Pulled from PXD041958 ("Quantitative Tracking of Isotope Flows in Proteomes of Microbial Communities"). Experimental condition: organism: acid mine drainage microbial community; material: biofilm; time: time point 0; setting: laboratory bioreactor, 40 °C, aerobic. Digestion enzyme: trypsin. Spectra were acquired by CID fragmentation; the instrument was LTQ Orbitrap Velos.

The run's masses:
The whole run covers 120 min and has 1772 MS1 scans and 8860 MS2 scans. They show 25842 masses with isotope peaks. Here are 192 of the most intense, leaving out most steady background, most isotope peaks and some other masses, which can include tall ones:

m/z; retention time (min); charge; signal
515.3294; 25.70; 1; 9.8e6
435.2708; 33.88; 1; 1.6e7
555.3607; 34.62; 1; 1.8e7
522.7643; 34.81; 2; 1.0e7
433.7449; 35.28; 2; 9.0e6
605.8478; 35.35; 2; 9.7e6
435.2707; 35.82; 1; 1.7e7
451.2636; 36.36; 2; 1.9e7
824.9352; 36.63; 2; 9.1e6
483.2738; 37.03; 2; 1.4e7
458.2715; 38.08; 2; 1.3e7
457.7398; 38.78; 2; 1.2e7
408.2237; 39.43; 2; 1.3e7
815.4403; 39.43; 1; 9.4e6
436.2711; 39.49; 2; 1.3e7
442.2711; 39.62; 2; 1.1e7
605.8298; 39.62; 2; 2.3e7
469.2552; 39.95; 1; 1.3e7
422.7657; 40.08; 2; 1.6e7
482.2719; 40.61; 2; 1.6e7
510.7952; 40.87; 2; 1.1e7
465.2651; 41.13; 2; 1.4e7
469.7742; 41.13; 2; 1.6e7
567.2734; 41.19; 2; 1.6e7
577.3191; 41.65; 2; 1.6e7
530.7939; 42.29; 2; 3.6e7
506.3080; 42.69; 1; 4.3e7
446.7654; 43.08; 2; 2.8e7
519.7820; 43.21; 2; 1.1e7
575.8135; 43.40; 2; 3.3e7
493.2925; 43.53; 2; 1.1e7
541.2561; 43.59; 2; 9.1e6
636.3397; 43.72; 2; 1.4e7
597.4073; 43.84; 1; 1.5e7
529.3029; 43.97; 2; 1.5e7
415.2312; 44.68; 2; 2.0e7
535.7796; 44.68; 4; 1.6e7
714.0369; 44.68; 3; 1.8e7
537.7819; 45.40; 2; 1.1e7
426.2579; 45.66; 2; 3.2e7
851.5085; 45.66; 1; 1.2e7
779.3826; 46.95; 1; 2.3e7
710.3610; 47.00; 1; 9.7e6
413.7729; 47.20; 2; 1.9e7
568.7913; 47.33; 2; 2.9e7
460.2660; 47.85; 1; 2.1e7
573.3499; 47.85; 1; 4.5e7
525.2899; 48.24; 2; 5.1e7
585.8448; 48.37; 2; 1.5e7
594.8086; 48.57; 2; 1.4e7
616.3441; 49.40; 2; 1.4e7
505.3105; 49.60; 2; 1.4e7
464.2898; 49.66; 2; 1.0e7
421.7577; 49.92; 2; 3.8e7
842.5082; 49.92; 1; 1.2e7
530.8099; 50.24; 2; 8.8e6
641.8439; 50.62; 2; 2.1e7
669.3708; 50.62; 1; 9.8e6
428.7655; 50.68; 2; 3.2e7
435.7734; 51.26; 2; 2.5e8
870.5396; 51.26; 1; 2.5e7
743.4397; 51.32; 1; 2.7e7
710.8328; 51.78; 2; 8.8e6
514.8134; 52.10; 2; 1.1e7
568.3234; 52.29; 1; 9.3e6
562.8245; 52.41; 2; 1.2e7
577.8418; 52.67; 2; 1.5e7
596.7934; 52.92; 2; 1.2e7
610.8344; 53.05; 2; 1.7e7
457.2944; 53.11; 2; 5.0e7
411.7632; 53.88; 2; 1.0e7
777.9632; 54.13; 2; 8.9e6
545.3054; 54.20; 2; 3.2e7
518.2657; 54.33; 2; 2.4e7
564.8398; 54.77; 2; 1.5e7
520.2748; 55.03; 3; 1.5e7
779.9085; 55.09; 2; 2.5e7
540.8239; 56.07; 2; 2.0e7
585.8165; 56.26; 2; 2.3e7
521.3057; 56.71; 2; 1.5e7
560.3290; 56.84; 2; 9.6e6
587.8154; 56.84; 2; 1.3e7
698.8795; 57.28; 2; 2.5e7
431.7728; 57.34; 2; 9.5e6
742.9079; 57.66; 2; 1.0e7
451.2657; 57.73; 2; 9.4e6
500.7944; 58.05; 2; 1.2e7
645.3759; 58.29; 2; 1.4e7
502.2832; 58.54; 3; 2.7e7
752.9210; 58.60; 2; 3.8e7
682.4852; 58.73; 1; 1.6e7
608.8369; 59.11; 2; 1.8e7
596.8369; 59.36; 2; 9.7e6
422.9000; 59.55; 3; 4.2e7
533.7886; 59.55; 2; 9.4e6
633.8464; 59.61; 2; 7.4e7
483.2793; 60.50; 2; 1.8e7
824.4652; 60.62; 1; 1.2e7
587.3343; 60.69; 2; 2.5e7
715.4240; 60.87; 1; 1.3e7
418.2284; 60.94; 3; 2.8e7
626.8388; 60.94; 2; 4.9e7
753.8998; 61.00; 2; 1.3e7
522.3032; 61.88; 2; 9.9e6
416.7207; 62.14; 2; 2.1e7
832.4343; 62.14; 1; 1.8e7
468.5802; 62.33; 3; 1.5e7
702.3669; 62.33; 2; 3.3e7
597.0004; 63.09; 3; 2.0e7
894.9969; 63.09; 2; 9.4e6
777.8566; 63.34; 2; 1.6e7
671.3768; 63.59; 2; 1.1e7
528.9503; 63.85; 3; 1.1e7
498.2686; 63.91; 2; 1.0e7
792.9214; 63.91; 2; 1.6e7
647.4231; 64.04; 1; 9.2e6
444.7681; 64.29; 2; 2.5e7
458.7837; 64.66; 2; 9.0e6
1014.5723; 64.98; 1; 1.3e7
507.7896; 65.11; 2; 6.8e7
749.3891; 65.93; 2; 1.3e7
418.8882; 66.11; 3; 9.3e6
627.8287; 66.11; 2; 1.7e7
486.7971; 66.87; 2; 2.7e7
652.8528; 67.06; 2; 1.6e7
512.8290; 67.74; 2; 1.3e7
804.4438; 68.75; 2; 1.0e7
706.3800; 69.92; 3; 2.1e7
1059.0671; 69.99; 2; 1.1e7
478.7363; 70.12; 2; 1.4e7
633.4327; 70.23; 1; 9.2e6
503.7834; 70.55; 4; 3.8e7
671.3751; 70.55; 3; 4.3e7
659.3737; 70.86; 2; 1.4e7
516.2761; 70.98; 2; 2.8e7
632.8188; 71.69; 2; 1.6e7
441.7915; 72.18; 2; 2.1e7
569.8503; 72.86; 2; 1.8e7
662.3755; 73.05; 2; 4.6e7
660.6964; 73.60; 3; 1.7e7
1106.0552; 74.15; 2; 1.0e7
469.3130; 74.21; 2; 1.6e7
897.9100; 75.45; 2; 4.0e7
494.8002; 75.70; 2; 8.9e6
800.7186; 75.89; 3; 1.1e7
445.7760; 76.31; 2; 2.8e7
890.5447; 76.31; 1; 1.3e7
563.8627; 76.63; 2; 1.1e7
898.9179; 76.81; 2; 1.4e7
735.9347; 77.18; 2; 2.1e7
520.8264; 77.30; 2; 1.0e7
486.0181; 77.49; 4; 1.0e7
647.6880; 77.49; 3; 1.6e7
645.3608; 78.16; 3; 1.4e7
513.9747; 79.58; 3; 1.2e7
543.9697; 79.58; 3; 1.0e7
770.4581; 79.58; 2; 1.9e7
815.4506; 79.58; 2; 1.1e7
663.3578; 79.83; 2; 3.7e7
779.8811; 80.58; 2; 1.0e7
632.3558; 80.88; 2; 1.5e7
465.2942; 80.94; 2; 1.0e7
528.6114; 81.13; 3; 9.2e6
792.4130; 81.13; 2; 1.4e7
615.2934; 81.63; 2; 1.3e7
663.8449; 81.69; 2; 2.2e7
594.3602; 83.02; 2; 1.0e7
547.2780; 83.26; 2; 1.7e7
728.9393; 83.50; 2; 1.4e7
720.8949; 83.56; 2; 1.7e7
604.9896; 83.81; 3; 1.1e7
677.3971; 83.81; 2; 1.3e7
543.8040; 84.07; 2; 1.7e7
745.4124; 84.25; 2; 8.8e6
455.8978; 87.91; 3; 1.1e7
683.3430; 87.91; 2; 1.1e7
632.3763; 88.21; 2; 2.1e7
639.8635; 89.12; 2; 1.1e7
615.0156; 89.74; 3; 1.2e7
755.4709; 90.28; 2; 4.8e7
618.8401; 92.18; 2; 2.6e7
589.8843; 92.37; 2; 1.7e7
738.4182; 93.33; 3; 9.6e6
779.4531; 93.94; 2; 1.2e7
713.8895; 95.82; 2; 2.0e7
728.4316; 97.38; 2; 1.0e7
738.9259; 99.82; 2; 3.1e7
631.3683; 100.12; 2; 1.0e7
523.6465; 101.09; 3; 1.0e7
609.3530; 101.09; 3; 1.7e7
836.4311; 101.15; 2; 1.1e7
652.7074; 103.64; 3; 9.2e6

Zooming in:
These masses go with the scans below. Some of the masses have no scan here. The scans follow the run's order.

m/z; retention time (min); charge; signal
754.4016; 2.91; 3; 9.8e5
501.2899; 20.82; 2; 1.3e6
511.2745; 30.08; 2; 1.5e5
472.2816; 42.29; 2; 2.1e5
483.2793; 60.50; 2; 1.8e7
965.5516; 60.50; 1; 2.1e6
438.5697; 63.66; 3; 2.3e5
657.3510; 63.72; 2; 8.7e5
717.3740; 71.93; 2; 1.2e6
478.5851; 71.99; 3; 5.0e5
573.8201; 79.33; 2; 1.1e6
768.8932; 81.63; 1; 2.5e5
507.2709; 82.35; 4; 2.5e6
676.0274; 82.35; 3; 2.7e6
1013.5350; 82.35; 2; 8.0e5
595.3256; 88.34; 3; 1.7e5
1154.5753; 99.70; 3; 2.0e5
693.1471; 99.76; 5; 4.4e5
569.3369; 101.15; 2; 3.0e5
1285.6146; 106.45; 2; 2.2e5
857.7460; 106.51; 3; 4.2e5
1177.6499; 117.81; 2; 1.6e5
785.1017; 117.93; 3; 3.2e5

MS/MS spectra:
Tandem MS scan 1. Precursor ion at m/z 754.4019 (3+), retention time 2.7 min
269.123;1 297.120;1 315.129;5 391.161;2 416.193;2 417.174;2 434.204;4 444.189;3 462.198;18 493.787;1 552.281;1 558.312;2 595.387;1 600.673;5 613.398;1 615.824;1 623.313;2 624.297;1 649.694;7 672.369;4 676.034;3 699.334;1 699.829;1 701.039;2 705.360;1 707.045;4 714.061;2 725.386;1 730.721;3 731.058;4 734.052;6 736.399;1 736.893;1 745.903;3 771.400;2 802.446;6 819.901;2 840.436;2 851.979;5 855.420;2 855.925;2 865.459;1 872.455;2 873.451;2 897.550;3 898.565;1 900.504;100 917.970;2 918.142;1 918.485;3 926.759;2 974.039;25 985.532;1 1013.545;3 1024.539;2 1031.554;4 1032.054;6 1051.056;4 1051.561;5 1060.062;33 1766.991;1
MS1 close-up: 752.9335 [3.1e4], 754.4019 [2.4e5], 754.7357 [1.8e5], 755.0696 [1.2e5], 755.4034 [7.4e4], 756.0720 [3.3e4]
Peak identities:
y9^2+ 493.787
y10^2+ +E 558.312
y11^2+ +D 615.824
y12^2+ +I 672.369
y13^2+ +F 745.903
y14^2+ +L 802.446
y15^2+ +V 851.979
y16^2+ +P 900.504
y17^2+ +F 974.039
y19^2+ +GD 1060.062
y19^3+ 707.045
y20^3+ +A 730.721
b4 315.129
b5 +F 462.198
b8 +PVL 771.400
b10 +FI 1031.554
y13-H2O^2+ 736.893
y19-H2O^2+ 1051.056
y19-NH3^2+ 1051.561
b4-H2O 297.120
b5-H2O 444.189
b10-H2O 1013.545
a5 434.204
int AGDF 391.161
int GDFP 417.174
y20^3+ 13C 731.058
Candidates, best first:
* AAGDFPVLFIDEAEAILGTRR (prob. 99%)

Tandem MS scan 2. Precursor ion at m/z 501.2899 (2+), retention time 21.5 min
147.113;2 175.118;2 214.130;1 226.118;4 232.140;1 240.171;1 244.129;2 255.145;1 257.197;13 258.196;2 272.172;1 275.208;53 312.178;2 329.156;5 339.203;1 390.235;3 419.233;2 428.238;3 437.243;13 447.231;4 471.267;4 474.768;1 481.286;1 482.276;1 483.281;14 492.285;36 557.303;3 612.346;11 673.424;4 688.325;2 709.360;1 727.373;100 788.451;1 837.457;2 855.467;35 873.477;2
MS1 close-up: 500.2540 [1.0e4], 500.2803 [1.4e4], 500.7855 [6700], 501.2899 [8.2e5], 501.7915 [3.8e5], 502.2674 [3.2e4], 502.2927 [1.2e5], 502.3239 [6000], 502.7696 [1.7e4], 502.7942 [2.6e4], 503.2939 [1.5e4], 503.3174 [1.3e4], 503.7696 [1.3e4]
Peak identities:
y1 +K 147.113
y2 +K 275.208
y3 +D 390.235
y6 +AVI 673.424
y7 +N[+0.9840] 788.451
b2 +GR 214.130
b3 +N[+0.9840] 329.156
b6 +AVI 612.346
b7 +D 727.373
b8 +K 855.467
b8^2+ 428.238
y2-H2O 257.197
b7-H2O 709.360
b8-H2O 837.457
b8-H2O^2+ 419.233
precursor-H2O^2+ 492.285
int DK 244.129
Candidates, best first:
* GRN[+0.9840]AVIDKK (prob. 99%)

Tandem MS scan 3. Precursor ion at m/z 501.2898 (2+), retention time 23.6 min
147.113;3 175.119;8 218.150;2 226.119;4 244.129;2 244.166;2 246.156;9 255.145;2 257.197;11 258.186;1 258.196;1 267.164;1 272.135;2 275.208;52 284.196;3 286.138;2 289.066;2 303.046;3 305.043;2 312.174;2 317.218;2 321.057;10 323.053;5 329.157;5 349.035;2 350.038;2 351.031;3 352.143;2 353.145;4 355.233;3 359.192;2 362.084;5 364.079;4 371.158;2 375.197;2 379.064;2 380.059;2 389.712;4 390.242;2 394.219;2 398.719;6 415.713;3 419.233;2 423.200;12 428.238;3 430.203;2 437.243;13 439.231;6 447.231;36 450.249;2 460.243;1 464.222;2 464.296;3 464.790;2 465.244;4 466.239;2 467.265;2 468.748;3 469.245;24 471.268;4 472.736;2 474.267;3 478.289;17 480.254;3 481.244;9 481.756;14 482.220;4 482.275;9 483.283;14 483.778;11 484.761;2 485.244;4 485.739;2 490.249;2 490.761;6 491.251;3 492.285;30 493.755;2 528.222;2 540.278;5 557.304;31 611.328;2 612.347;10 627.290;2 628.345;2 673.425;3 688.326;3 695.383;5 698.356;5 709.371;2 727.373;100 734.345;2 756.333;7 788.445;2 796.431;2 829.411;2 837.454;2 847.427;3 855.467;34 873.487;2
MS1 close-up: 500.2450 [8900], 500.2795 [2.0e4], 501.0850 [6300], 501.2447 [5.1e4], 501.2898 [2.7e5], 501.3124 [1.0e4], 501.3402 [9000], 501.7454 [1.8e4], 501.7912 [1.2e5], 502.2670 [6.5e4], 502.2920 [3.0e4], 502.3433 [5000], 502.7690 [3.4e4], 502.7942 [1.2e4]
The same precursor as scan 2, but 2 min later. The peaks in common include that scan's b6, b7, b8, b8^2+, y1, y2, y6 and y7.
Peak identities:
y1 +K 147.113
y2 +K 275.208
y6 673.425
y7 +N[+0.9840] 788.445
b3 +GRN[+0.9840] 329.157
b6 +AVI 612.347
b7 +D 727.373
b8 +K 855.467
b8^2+ 428.238
y2-H2O 257.197
b8-H2O 837.454
b8-H2O^2+ 419.233
precursor-H2O^2+ 492.285
int AVI 284.196
int N[+0.9840]AV 286.138
Candidates, best first:
* GRN[+0.9840]AVIDKK (prob. 95%)

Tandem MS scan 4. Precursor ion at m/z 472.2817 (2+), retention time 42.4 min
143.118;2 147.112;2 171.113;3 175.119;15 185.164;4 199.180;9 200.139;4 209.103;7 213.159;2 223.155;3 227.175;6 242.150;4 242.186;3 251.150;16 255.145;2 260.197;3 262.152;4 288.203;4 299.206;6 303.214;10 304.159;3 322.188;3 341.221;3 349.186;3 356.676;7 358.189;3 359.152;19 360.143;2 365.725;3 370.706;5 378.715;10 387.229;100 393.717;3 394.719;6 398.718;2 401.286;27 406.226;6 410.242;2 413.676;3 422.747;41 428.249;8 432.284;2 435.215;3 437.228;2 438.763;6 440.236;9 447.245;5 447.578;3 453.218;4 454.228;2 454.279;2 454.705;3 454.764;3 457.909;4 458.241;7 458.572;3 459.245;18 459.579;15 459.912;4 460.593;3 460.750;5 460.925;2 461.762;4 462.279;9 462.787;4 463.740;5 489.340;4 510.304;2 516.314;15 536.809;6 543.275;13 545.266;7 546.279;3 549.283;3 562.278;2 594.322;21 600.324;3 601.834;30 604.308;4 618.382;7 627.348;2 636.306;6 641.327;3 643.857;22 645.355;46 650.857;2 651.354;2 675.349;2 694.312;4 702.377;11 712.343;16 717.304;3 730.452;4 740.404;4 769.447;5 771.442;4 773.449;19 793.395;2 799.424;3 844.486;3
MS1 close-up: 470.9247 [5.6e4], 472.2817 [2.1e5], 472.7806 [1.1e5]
Peak identities:
y1 +R 175.119
y2 +L 288.203
y3 +L 401.286
y4 +D 516.314
y5 +E 645.355
y6 +K 773.449
y6^2+ 387.229
y7 +A 844.486
y7^2+ 422.747
b2 +VA 171.113
b3 +K 299.206
b4 +E 428.249
b5 +D 543.275
b7 +LL 769.447
y5-H2O 627.348
y6-NH3^2+ 378.715
b4-H2O 410.242
a2 143.118
int LL-CO 199.180
int AK 200.139
int LL 227.175
Candidates, best first:
* VAKEDLLR (prob. 95%)

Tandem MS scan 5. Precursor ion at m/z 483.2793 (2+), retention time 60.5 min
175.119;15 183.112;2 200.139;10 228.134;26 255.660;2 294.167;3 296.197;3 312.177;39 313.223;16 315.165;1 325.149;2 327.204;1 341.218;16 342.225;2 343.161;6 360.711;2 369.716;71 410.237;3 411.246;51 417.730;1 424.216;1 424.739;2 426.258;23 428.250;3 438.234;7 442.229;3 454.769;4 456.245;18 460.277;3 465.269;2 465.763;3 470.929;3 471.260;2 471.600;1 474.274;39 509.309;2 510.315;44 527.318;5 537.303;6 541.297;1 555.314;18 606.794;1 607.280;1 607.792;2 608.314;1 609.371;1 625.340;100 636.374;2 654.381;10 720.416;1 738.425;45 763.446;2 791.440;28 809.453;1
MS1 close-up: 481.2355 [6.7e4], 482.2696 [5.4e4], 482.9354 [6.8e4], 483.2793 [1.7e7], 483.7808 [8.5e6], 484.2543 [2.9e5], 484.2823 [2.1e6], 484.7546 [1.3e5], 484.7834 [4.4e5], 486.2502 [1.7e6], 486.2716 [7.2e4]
Peak identities:
y1 +R 175.119
y2 +H 312.177
y3 +V 411.246
y4 +V 510.315
y4^2+ 255.660
y5 +D 625.340
y6 +L 738.425
y6^2+ 369.716
y7^2+ +I 426.258
y8^2+ +G 454.769
b3 +GGI 228.134
b4 +L 341.218
b5 +D 456.245
b6 +V 555.314
b7 +V 654.381
b8 +H 791.440
y2-H2O 294.167
y5-NH3 608.314
y6-H2O 720.416
y6-H2O^2+ 360.711
b5-H2O 438.234
b6-H2O 537.303
b7-H2O 636.374
a3 200.139
a4 313.223
a5 428.250
a6 527.318
a8 763.446
precursor-H2O^2+ 474.274
Candidates, best first:
* GGILDVVHR (prob. 99%)

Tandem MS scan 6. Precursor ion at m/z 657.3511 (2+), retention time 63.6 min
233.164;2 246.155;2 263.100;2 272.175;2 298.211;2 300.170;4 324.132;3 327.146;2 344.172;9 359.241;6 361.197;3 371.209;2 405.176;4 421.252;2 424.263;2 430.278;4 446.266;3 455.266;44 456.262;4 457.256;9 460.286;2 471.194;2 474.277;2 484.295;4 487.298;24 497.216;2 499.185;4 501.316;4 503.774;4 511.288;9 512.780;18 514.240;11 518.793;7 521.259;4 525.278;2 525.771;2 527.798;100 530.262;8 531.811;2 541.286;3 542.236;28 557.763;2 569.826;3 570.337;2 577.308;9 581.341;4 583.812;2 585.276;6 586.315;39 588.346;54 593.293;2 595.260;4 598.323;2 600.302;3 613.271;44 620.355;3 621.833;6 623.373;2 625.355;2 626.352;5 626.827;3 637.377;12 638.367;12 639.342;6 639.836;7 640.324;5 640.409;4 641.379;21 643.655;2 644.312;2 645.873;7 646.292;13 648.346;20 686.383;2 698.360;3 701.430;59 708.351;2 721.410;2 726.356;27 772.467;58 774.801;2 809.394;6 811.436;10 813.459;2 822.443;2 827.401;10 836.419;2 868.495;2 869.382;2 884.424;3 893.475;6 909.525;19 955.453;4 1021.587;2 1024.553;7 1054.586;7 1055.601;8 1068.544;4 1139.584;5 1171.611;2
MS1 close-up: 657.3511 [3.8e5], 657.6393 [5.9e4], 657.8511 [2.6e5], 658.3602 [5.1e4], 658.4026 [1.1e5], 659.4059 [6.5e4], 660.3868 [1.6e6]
Peak identities:
y2 +AR 246.155
y3 +L 359.241
y4 +A 430.278
y5 +G 487.298
y6 +T 588.346
y7 +I 701.430
y8 +A 772.467
y9 +H 909.525
y9^2+ 455.266
y10 +D 1024.553
y10^2+ 512.780
y11 +F 1171.611
y11^2+ 586.315
y12^2+ +A 621.833
b4 405.176
b5 +H 542.236
b6 +A 613.271
b7 +I 726.356
b8 +T 827.401
b9 +G 884.424
b10 +A 955.453
b11 +L 1068.544
b12 +A 1139.584
y6-H2O 570.337
y9-H2O^2+ 446.266
y10-H2O^2+ 503.774
y11-H2O^2+ 577.308
b6-H2O 595.260
b7-H2O 708.351
b8-H2O 809.394
b11-H2O^2+ 525.771
a5 514.240
a6 585.276
a7 698.360
precursor-H2O^2+ 648.346
int DHA 324.132
Candidates, best first:
* AAFDHAITGALAR (prob. 99%)

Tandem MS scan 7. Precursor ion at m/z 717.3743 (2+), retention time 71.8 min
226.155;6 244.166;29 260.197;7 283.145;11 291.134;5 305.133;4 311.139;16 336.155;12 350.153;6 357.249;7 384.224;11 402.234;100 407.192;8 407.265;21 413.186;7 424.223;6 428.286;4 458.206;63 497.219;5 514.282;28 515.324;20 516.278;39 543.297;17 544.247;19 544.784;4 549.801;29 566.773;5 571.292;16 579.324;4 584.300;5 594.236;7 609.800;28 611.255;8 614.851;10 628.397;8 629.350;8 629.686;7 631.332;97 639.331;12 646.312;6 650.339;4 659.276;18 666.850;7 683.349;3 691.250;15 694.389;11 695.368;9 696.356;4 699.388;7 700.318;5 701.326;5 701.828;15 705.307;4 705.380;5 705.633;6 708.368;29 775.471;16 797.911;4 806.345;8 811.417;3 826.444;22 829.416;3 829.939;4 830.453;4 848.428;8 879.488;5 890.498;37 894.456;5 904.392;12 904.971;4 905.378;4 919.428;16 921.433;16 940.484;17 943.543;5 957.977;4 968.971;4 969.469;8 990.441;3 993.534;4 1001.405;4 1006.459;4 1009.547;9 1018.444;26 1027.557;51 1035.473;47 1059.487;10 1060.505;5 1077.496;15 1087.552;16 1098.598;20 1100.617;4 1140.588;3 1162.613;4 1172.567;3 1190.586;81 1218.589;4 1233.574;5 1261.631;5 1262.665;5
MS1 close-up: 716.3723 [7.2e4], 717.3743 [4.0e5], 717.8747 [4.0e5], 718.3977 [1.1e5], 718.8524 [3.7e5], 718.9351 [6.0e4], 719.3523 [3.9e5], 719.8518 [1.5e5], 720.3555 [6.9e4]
Peak identities:
y2 +PK 244.166
y3 +L 357.249
y4 +A 428.286
y5 +S 515.324
y6 +I 628.397
y7 +F 775.471
y8 +D 890.498
y9 +H 1027.557
y9^2+ 514.282
y10 +A 1098.598
y10^2+ 549.801
y11^2+ +Y 631.332
y12^2+ +A 666.850
b3 +TAY 336.155
b4 +A 407.192
b5 +H 544.247
b6 +D 659.276
b7 +F 806.345
b8 +I 919.428
b9 +S 1006.459
b10 +A 1077.496
b11 +L 1190.586
y2-H2O 226.155
y9-H2O 1009.547
b10-H2O 1059.487
b11-H2O 1172.567
precursor-H2O^2+ 708.368
Candidates, best first:
* TAYAHDFISALPK (prob. 99%)

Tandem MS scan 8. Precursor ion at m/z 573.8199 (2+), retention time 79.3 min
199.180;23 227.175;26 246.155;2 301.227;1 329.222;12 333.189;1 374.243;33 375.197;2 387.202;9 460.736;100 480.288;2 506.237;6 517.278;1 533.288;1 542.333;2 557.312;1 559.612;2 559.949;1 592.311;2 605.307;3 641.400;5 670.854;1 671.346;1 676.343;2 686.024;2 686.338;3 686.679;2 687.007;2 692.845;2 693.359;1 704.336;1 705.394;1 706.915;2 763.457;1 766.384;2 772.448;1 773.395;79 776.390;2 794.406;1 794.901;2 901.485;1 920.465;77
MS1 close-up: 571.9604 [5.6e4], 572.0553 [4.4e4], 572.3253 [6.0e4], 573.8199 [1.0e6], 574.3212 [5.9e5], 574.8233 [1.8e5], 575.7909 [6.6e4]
Peak identities:
y2 +AR 246.155
y3 +E 375.197
y4 +M 506.237
y5 +V 605.307
y6 +A 676.343
y7 +P 773.395
y7^2+ 387.202
y8 +F 920.465
y8^2+ 460.736
y9^2+ +I 517.278
b2 +II 227.175
b3 +F 374.243
b5 +PA 542.333
b6 +V 641.400
b7 +M 772.448
b8 +E 901.485
a2 199.180
Candidates, best first:
* IIFPAVMEAR (prob. 99%)

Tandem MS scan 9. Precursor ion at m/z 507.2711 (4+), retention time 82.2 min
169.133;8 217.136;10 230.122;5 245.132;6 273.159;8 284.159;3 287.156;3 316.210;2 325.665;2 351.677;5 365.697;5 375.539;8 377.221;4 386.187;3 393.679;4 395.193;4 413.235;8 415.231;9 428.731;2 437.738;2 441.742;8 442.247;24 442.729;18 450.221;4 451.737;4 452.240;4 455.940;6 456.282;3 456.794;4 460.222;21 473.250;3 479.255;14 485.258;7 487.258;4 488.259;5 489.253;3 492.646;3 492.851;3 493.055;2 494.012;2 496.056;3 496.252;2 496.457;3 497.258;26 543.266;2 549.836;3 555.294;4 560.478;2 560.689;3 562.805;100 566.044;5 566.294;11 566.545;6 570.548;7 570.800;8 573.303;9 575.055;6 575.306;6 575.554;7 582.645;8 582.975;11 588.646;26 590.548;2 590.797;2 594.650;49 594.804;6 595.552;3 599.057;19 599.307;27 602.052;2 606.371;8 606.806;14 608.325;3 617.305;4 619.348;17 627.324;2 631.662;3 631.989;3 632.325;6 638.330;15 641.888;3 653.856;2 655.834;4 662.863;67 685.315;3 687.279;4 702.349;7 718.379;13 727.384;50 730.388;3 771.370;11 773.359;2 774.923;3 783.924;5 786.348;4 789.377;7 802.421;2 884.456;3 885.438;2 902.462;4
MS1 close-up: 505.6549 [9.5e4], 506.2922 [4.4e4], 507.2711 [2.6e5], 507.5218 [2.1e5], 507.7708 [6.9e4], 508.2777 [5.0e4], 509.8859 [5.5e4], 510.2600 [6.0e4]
Peak identities:
y6^2+ 377.221
y7^2+ +E 441.742
y9^2+ +LE 562.805
y9^3+ 375.539
y10^2+ +L 619.348
y10^3+ 413.235
y11^2+ +S 662.863
y11^3+ 442.247
y12^2+ +E 727.384
y12^3+ 485.258
y13^2+ +L 783.924
y15^3+ +NT 594.650
y16^3+ +M 638.330
b2 +LM 245.132
b4 +NT 460.222
b5 +L 573.303
b6 +E 702.349
b7 +S 789.377
b8 +L 902.462
b16^3+ 627.324
y8-H2O^2+ 497.258
y11-H2O^2+ 653.856
y12-H2O^2+ 718.379
y13-H2O^2+ 774.923
b5-H2O 555.294
b6-NH3 685.315
b7-H2O 771.370
b8-H2O 884.456
b8-NH3 885.438
a2 217.136
Candidates, best first:
* LMNTLESLLEEHEAIRK (prob. 99%)

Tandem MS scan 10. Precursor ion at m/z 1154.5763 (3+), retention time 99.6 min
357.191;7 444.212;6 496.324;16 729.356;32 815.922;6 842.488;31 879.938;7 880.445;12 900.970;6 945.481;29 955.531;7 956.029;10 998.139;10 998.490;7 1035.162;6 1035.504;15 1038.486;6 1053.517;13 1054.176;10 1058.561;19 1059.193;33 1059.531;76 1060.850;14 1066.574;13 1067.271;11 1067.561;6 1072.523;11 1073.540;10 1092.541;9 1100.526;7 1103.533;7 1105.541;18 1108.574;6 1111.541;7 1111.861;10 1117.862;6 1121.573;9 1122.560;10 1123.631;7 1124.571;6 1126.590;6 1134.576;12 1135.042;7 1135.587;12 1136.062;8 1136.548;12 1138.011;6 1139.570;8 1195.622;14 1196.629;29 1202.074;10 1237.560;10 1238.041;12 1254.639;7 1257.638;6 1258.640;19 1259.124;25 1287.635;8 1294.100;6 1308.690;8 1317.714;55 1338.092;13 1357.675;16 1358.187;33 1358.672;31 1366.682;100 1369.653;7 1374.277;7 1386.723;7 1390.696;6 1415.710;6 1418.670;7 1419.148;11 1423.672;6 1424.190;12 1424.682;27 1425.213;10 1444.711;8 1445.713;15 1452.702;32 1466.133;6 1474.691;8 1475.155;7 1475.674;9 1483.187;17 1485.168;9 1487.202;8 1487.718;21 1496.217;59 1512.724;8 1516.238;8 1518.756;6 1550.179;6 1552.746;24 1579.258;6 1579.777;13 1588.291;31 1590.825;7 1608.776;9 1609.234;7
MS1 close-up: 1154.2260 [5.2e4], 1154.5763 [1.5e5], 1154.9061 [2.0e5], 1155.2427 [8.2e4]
Peak identities:
y4 496.324
y8 945.481
y9 +L 1058.561
y10 +H 1195.622
y11 +Y 1358.672
y12 +S 1445.713
y15^2+ +EAI 879.938
y19^2+ 1139.570
y23^2+ 1366.682
y24^2+ +D 1424.190
y25^2+ +G 1452.702
y26^2+ +S 1496.217
y27^2+ +L 1552.746
y27^3+ 1035.504
y28^2+ +A 1588.291
y28^3+ 1059.193
b3 +WVA 357.191
b7 729.356
b21^2+ 1202.074
b26^2+ 1483.187
y23-H2O^2+ 1357.675
y23-NH3^2+ 1358.187
y26-H2O^2+ 1487.202
y26-NH3^2+ 1487.718
y28-H2O^2+ 1579.258
y28-NH3^2+ 1579.777
b26-NH3^2+ 1474.691
y15^2+ 13C 880.445
y28^3+ 13C 1059.531
y10 13C 1196.629
y24^2+ 13C 1424.682
Candidates, best first:
* WVALSGDPEDIYKLDEAISYHLGYNDHLVK with an M+1 precursor (prob. 90%)

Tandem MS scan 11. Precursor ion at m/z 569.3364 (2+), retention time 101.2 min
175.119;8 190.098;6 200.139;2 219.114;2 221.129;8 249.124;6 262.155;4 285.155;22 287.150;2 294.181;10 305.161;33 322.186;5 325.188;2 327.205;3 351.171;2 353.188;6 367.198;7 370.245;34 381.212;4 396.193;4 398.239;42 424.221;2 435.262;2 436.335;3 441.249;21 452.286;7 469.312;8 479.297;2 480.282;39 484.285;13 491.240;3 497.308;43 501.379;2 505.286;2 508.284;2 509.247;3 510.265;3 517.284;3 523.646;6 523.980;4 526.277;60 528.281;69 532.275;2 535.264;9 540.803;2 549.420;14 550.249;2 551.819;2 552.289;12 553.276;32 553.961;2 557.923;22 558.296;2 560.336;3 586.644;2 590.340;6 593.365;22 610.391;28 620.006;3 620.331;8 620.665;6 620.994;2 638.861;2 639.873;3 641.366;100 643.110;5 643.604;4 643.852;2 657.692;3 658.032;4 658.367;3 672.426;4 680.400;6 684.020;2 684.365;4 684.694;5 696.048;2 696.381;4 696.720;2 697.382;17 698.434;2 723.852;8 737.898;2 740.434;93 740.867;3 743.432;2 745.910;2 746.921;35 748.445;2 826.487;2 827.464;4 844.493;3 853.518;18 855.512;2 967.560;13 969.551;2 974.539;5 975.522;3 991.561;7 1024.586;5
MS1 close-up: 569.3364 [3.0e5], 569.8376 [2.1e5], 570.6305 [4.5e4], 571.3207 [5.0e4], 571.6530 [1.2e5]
Peak identities:
y2 +FK 294.181
y3 +F 441.249
y4 +S 528.281
y5 +L 641.366
y6 +V 740.434
y7 +L 853.518
y8 +N 967.560
y8^2+ 484.285
y9 +G 1024.586
b3 +LGN 285.155
b4 +L 398.239
b5 +V 497.308
b6 +L 610.391
b8 +SF 844.493
b9 +F 991.561
y3-NH3 424.221
b4-NH3 381.212
b5-H2O 479.297
b5-NH3 480.282
b6-NH3 593.365
b7-NH3 680.400
b8-H2O 826.487
b8-NH3 827.464
b9-NH3 974.539
a4 370.245
a5 469.312
precursor-H2O^2+ 560.336
int NLV 327.205
Candidates, best first:
* LGNLVLSFFK (prob. 99%)

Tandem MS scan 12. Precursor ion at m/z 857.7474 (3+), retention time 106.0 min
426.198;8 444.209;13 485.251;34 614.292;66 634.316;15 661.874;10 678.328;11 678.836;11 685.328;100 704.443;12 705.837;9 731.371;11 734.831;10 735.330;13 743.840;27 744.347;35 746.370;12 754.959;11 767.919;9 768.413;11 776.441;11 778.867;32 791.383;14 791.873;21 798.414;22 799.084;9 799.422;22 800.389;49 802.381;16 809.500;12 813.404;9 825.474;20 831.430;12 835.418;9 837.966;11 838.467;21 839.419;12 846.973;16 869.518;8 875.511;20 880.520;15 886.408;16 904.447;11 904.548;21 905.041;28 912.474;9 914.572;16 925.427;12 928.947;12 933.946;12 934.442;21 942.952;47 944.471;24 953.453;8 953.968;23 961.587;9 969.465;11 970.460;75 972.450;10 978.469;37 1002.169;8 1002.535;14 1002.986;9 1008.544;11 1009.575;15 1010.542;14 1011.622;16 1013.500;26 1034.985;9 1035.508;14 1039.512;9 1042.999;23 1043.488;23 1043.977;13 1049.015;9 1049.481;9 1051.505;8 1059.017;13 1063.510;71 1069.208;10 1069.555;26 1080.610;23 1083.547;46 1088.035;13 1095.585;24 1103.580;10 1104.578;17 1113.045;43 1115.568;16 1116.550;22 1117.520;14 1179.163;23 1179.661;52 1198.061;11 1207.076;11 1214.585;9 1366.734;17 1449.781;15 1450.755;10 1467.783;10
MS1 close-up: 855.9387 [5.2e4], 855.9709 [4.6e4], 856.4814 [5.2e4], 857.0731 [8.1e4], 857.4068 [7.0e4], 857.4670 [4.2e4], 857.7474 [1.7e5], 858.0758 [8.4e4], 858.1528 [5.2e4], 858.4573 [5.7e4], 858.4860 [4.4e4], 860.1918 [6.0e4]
Peak identities:
y3 +FYR 485.251
y4 +E 614.292
y5 +A 685.328
y6 +L 798.414
y8 +DG 970.460
y9 +L 1083.547
y10 +M 1214.585
y13^2+ +PNM 778.867
y18^2+ 1063.510
y19^2+ +V 1113.045
b5 444.209
b10 1013.500
b13^2+ +PNM 678.328
b14^2+ +M 743.840
b15^2+ +L 800.389
b17^2+ +DG 886.408
b18^2+ +L 942.952
b19^2+ +A 978.469
b20^2+ +E 1042.999
b22^2+ +FY 1198.061
y16-H2O^2+ 944.471
b5-H2O 426.198
b14-H2O^2+ 734.831
b14-NH3^2+ 735.330
b15-H2O^2+ 791.383
b15-NH3^2+ 791.873
b18-H2O^2+ 933.946
b18-NH3^2+ 934.442
b19-H2O^2+ 969.465
b13^2+ 13C 678.836
b14^2+ 13C 744.347
y6 13C 799.422
Candidates, best first:
* TGGEVGYVHIPNMMLDGLAEFYR with an M+2 precursor (prob. 99%)

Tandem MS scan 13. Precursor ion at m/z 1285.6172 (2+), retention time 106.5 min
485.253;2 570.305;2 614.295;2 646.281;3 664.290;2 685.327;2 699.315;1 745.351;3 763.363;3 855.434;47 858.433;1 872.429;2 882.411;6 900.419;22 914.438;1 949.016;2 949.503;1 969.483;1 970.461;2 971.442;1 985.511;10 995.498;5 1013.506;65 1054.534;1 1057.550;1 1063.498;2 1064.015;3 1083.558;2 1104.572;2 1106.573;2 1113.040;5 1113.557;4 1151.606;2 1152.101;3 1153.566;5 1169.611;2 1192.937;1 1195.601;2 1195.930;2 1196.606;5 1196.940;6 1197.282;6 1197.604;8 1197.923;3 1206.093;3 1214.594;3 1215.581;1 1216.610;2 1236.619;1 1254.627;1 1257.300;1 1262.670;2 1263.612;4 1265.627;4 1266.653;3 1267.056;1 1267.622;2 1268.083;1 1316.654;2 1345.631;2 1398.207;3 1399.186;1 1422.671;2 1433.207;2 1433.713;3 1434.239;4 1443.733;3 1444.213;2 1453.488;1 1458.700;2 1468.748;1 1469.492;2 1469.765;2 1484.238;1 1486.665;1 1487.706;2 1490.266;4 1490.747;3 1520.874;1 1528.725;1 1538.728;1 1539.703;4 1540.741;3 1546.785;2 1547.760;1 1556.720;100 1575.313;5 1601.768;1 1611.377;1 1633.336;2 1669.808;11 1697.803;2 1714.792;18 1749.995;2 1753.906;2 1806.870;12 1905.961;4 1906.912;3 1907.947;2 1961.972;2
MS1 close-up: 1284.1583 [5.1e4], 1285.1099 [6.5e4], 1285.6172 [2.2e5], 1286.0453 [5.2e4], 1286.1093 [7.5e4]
Peak identities:
y3 +FYR 485.253
y4 +E 614.295
y5 +A 685.327
y7 +GL 855.434
y8 +D 970.461
y9 +L 1083.558
y10 +M 1214.594
y11 +M 1345.631
y13 +PN 1556.720
y14 +I 1669.808
y15 +H 1806.870
y16 +V 1905.961
y18^2+ +GY 1063.498
y19^2+ +V 1113.040
y21^2+ +GE 1206.093
b7 664.290
b8 +V 763.363
b9 +H 900.419
b10 +I 1013.506
b14 1486.665
b16 +LD 1714.792
y13-H2O 1538.728
y13-NH3 1539.703
b7-H2O 646.281
b8-H2O 745.351
b9-H2O 882.411
b10-H2O 995.498
b19-H2O^2+ 969.483
a9 872.429
a10 985.511
Candidates, best first:
* TGGEVGYVHIPNMMLDGLAEFYR with an M+1 precursor (prob. 99%)

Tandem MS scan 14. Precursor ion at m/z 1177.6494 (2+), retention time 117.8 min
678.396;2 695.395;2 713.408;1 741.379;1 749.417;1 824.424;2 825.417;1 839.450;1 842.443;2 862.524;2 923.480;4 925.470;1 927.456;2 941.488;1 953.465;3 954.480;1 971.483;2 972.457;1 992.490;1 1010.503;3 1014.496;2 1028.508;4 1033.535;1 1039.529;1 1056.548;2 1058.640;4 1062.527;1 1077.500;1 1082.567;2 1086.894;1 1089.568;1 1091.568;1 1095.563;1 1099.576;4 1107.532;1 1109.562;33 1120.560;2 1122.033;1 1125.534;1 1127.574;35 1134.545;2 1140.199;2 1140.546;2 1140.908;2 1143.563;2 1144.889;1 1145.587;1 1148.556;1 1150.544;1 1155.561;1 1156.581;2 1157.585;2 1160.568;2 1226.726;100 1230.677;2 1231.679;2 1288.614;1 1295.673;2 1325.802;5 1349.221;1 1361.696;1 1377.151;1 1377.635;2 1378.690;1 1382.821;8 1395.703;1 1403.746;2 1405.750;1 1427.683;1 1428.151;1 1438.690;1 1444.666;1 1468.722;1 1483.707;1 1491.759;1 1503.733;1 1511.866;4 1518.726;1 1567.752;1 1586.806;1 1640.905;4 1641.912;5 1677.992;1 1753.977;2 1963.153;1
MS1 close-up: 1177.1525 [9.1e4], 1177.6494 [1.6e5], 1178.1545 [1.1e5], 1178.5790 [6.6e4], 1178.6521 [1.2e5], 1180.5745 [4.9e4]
Peak identities:
y6 678.396
y8 +LA 862.524
y10 +PV 1058.640
y12 +PA 1226.726
y13 +V 1325.802
y14 +G 1382.821
y15 +E 1511.866
y16 +E 1640.905
y17 +I 1753.977
b7 713.408
b8 +E 842.443
b9 +E 971.483
b10 +G 1028.508
b11 +V 1127.574
b13 +PA 1295.673
b7-H2O 695.395
b8-H2O 824.424
b9-H2O 953.465
b10-H2O 1010.503
b11-H2O 1109.562
a11 1099.576
y16 13C 1641.912
Candidates, best first:
* WTVAAAIEEGVPAPVLATALFAR with an M+1 precursor (prob. 90%)

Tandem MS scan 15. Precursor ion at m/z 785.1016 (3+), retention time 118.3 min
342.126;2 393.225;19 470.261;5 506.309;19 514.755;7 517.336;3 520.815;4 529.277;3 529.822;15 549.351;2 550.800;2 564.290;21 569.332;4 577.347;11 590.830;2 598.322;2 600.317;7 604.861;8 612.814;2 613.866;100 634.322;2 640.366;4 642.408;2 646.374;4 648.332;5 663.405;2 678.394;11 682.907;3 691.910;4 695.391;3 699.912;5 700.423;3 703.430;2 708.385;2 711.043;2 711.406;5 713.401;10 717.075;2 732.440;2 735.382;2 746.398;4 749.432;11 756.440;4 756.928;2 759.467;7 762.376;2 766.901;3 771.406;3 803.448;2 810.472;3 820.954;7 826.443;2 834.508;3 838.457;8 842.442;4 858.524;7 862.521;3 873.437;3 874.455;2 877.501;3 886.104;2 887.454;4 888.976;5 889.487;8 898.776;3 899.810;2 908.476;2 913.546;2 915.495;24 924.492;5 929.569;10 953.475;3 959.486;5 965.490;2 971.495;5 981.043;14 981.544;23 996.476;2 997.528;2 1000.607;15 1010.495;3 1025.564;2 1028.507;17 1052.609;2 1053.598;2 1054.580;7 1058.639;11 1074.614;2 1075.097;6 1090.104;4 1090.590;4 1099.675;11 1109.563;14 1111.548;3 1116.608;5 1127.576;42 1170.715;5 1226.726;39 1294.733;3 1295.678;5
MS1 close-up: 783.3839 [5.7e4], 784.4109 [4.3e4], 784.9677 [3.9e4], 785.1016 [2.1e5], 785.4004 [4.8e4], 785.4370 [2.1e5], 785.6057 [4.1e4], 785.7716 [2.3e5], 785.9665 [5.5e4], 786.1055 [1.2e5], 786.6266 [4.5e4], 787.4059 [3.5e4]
Peak identities:
y3 +FAR 393.225
y4 +L 506.309
y5 +A 577.347
y6 +T 678.394
y7 +A 749.432
y8 +L 862.521
y10 +PV 1058.639
y10^2+ 529.822
y12 +PA 1226.726
y12^2+ 613.866
y13^2+ +V 663.405
y14^2+ +G 691.910
y15^2+ +E 756.440
y16^2+ +E 820.954
y17^2+ +I 877.501
b5 529.277
b6 +A 600.317
b7 +I 713.401
b8 +E 842.442
b9 +E 971.495
b10 +G 1028.507
b11 +V 1127.576
b13 +PA 1295.678
y10-H2O^2+ 520.815
y12-H2O^2+ 604.861
y14-H2O^2+ 682.907
y22-H2O^2+ 1075.097
b7-H2O 695.391
b9-H2O 953.475
b10-H2O 1010.495
b11-H2O 1109.563
Candidates, best first:
* WTVAAAIEEGVPAPVLATALFAR (prob. 95%)

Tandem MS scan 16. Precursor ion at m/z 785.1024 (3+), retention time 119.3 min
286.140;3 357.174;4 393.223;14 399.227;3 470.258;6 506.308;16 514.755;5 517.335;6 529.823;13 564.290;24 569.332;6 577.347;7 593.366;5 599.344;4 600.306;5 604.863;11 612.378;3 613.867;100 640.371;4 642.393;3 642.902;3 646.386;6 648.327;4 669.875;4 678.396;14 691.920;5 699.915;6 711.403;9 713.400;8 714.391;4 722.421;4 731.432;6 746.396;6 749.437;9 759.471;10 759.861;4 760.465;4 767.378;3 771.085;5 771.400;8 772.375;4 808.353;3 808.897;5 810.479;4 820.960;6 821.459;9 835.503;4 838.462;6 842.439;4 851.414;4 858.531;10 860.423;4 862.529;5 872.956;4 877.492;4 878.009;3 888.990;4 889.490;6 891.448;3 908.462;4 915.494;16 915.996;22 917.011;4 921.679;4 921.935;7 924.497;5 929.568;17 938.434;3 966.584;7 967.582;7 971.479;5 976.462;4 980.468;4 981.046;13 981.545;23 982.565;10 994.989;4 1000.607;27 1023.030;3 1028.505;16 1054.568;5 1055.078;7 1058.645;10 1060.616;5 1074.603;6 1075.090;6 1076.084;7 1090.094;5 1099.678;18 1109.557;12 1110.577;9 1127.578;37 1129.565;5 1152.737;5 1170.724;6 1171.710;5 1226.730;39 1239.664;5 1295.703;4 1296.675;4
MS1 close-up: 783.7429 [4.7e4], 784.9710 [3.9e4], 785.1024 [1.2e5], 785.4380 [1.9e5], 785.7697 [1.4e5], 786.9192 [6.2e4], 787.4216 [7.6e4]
Same precursor as scan 15. Shared peaks include scan 15's y8, y10, y10^2+, y12, y12^2+, y14^2+, y16^2+ and y17^2+.
Peak identities:
y3 +FAR 393.223
y4 +L 506.308
y5 +A 577.347
y6 +T 678.396
y7 +A 749.437
y8 +L 862.529
y10 +PV 1058.645
y10^2+ 529.823
y12 +PA 1226.730
y12^2+ 613.867
y14^2+ +GV 691.920
y16^2+ +EE 820.960
y17^2+ +I 877.492
b6 600.306
b7 +I 713.400
b8 +E 842.439
b9 +E 971.479
b10 +G 1028.505
b11 +V 1127.578
y7-H2O 731.432
y12-H2O^2+ 604.863
y22-H2O^2+ 1075.090
b11-H2O 1109.557
int EGV 286.140
y16^2+ 13C 821.459
Candidates, best first:
* WTVAAAIEEGVPAPVLATALFAR (prob. 99%)

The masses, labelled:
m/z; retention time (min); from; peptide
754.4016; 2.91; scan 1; AAGDFPVLFIDEAEAILGTRR
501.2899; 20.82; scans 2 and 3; GRN[+0.9840]AVIDKK
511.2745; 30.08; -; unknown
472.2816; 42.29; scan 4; VAKEDLLR
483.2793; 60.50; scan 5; GGILDVVHR
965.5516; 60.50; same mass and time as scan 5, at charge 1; GGILDVVHR
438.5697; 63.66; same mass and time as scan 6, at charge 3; AAFDHAITGALAR
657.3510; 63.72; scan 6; AAFDHAITGALAR
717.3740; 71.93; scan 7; TAYAHDFISALPK
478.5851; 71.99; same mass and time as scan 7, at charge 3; TAYAHDFISALPK
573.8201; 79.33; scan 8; IIFPAVMEAR
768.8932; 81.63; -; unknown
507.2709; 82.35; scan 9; LMNTLESLLEEHEAIRK
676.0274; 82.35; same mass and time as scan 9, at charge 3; LMNTLESLLEEHEAIRK
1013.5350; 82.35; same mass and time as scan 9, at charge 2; LMNTLESLLEEHEAIRK
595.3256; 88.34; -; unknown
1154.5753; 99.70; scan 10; WVALSGDPEDIYKLDEAISYHLGYNDHLVK with an M+1 precursor
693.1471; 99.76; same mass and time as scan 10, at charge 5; WVALSGDPEDIYKLDEAISYHLGYNDHLVK with an M+1 precursor
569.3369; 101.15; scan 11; LGNLVLSFFK
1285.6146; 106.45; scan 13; TGGEVGYVHIPNMMLDGLAEFYR with an M+1 precursor
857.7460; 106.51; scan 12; TGGEVGYVHIPNMMLDGLAEFYR with an M+2 precursor
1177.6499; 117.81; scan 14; WTVAAAIEEGVPAPVLATALFAR with an M+1 precursor
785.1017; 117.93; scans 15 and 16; WTVAAAIEEGVPAPVLATALFAR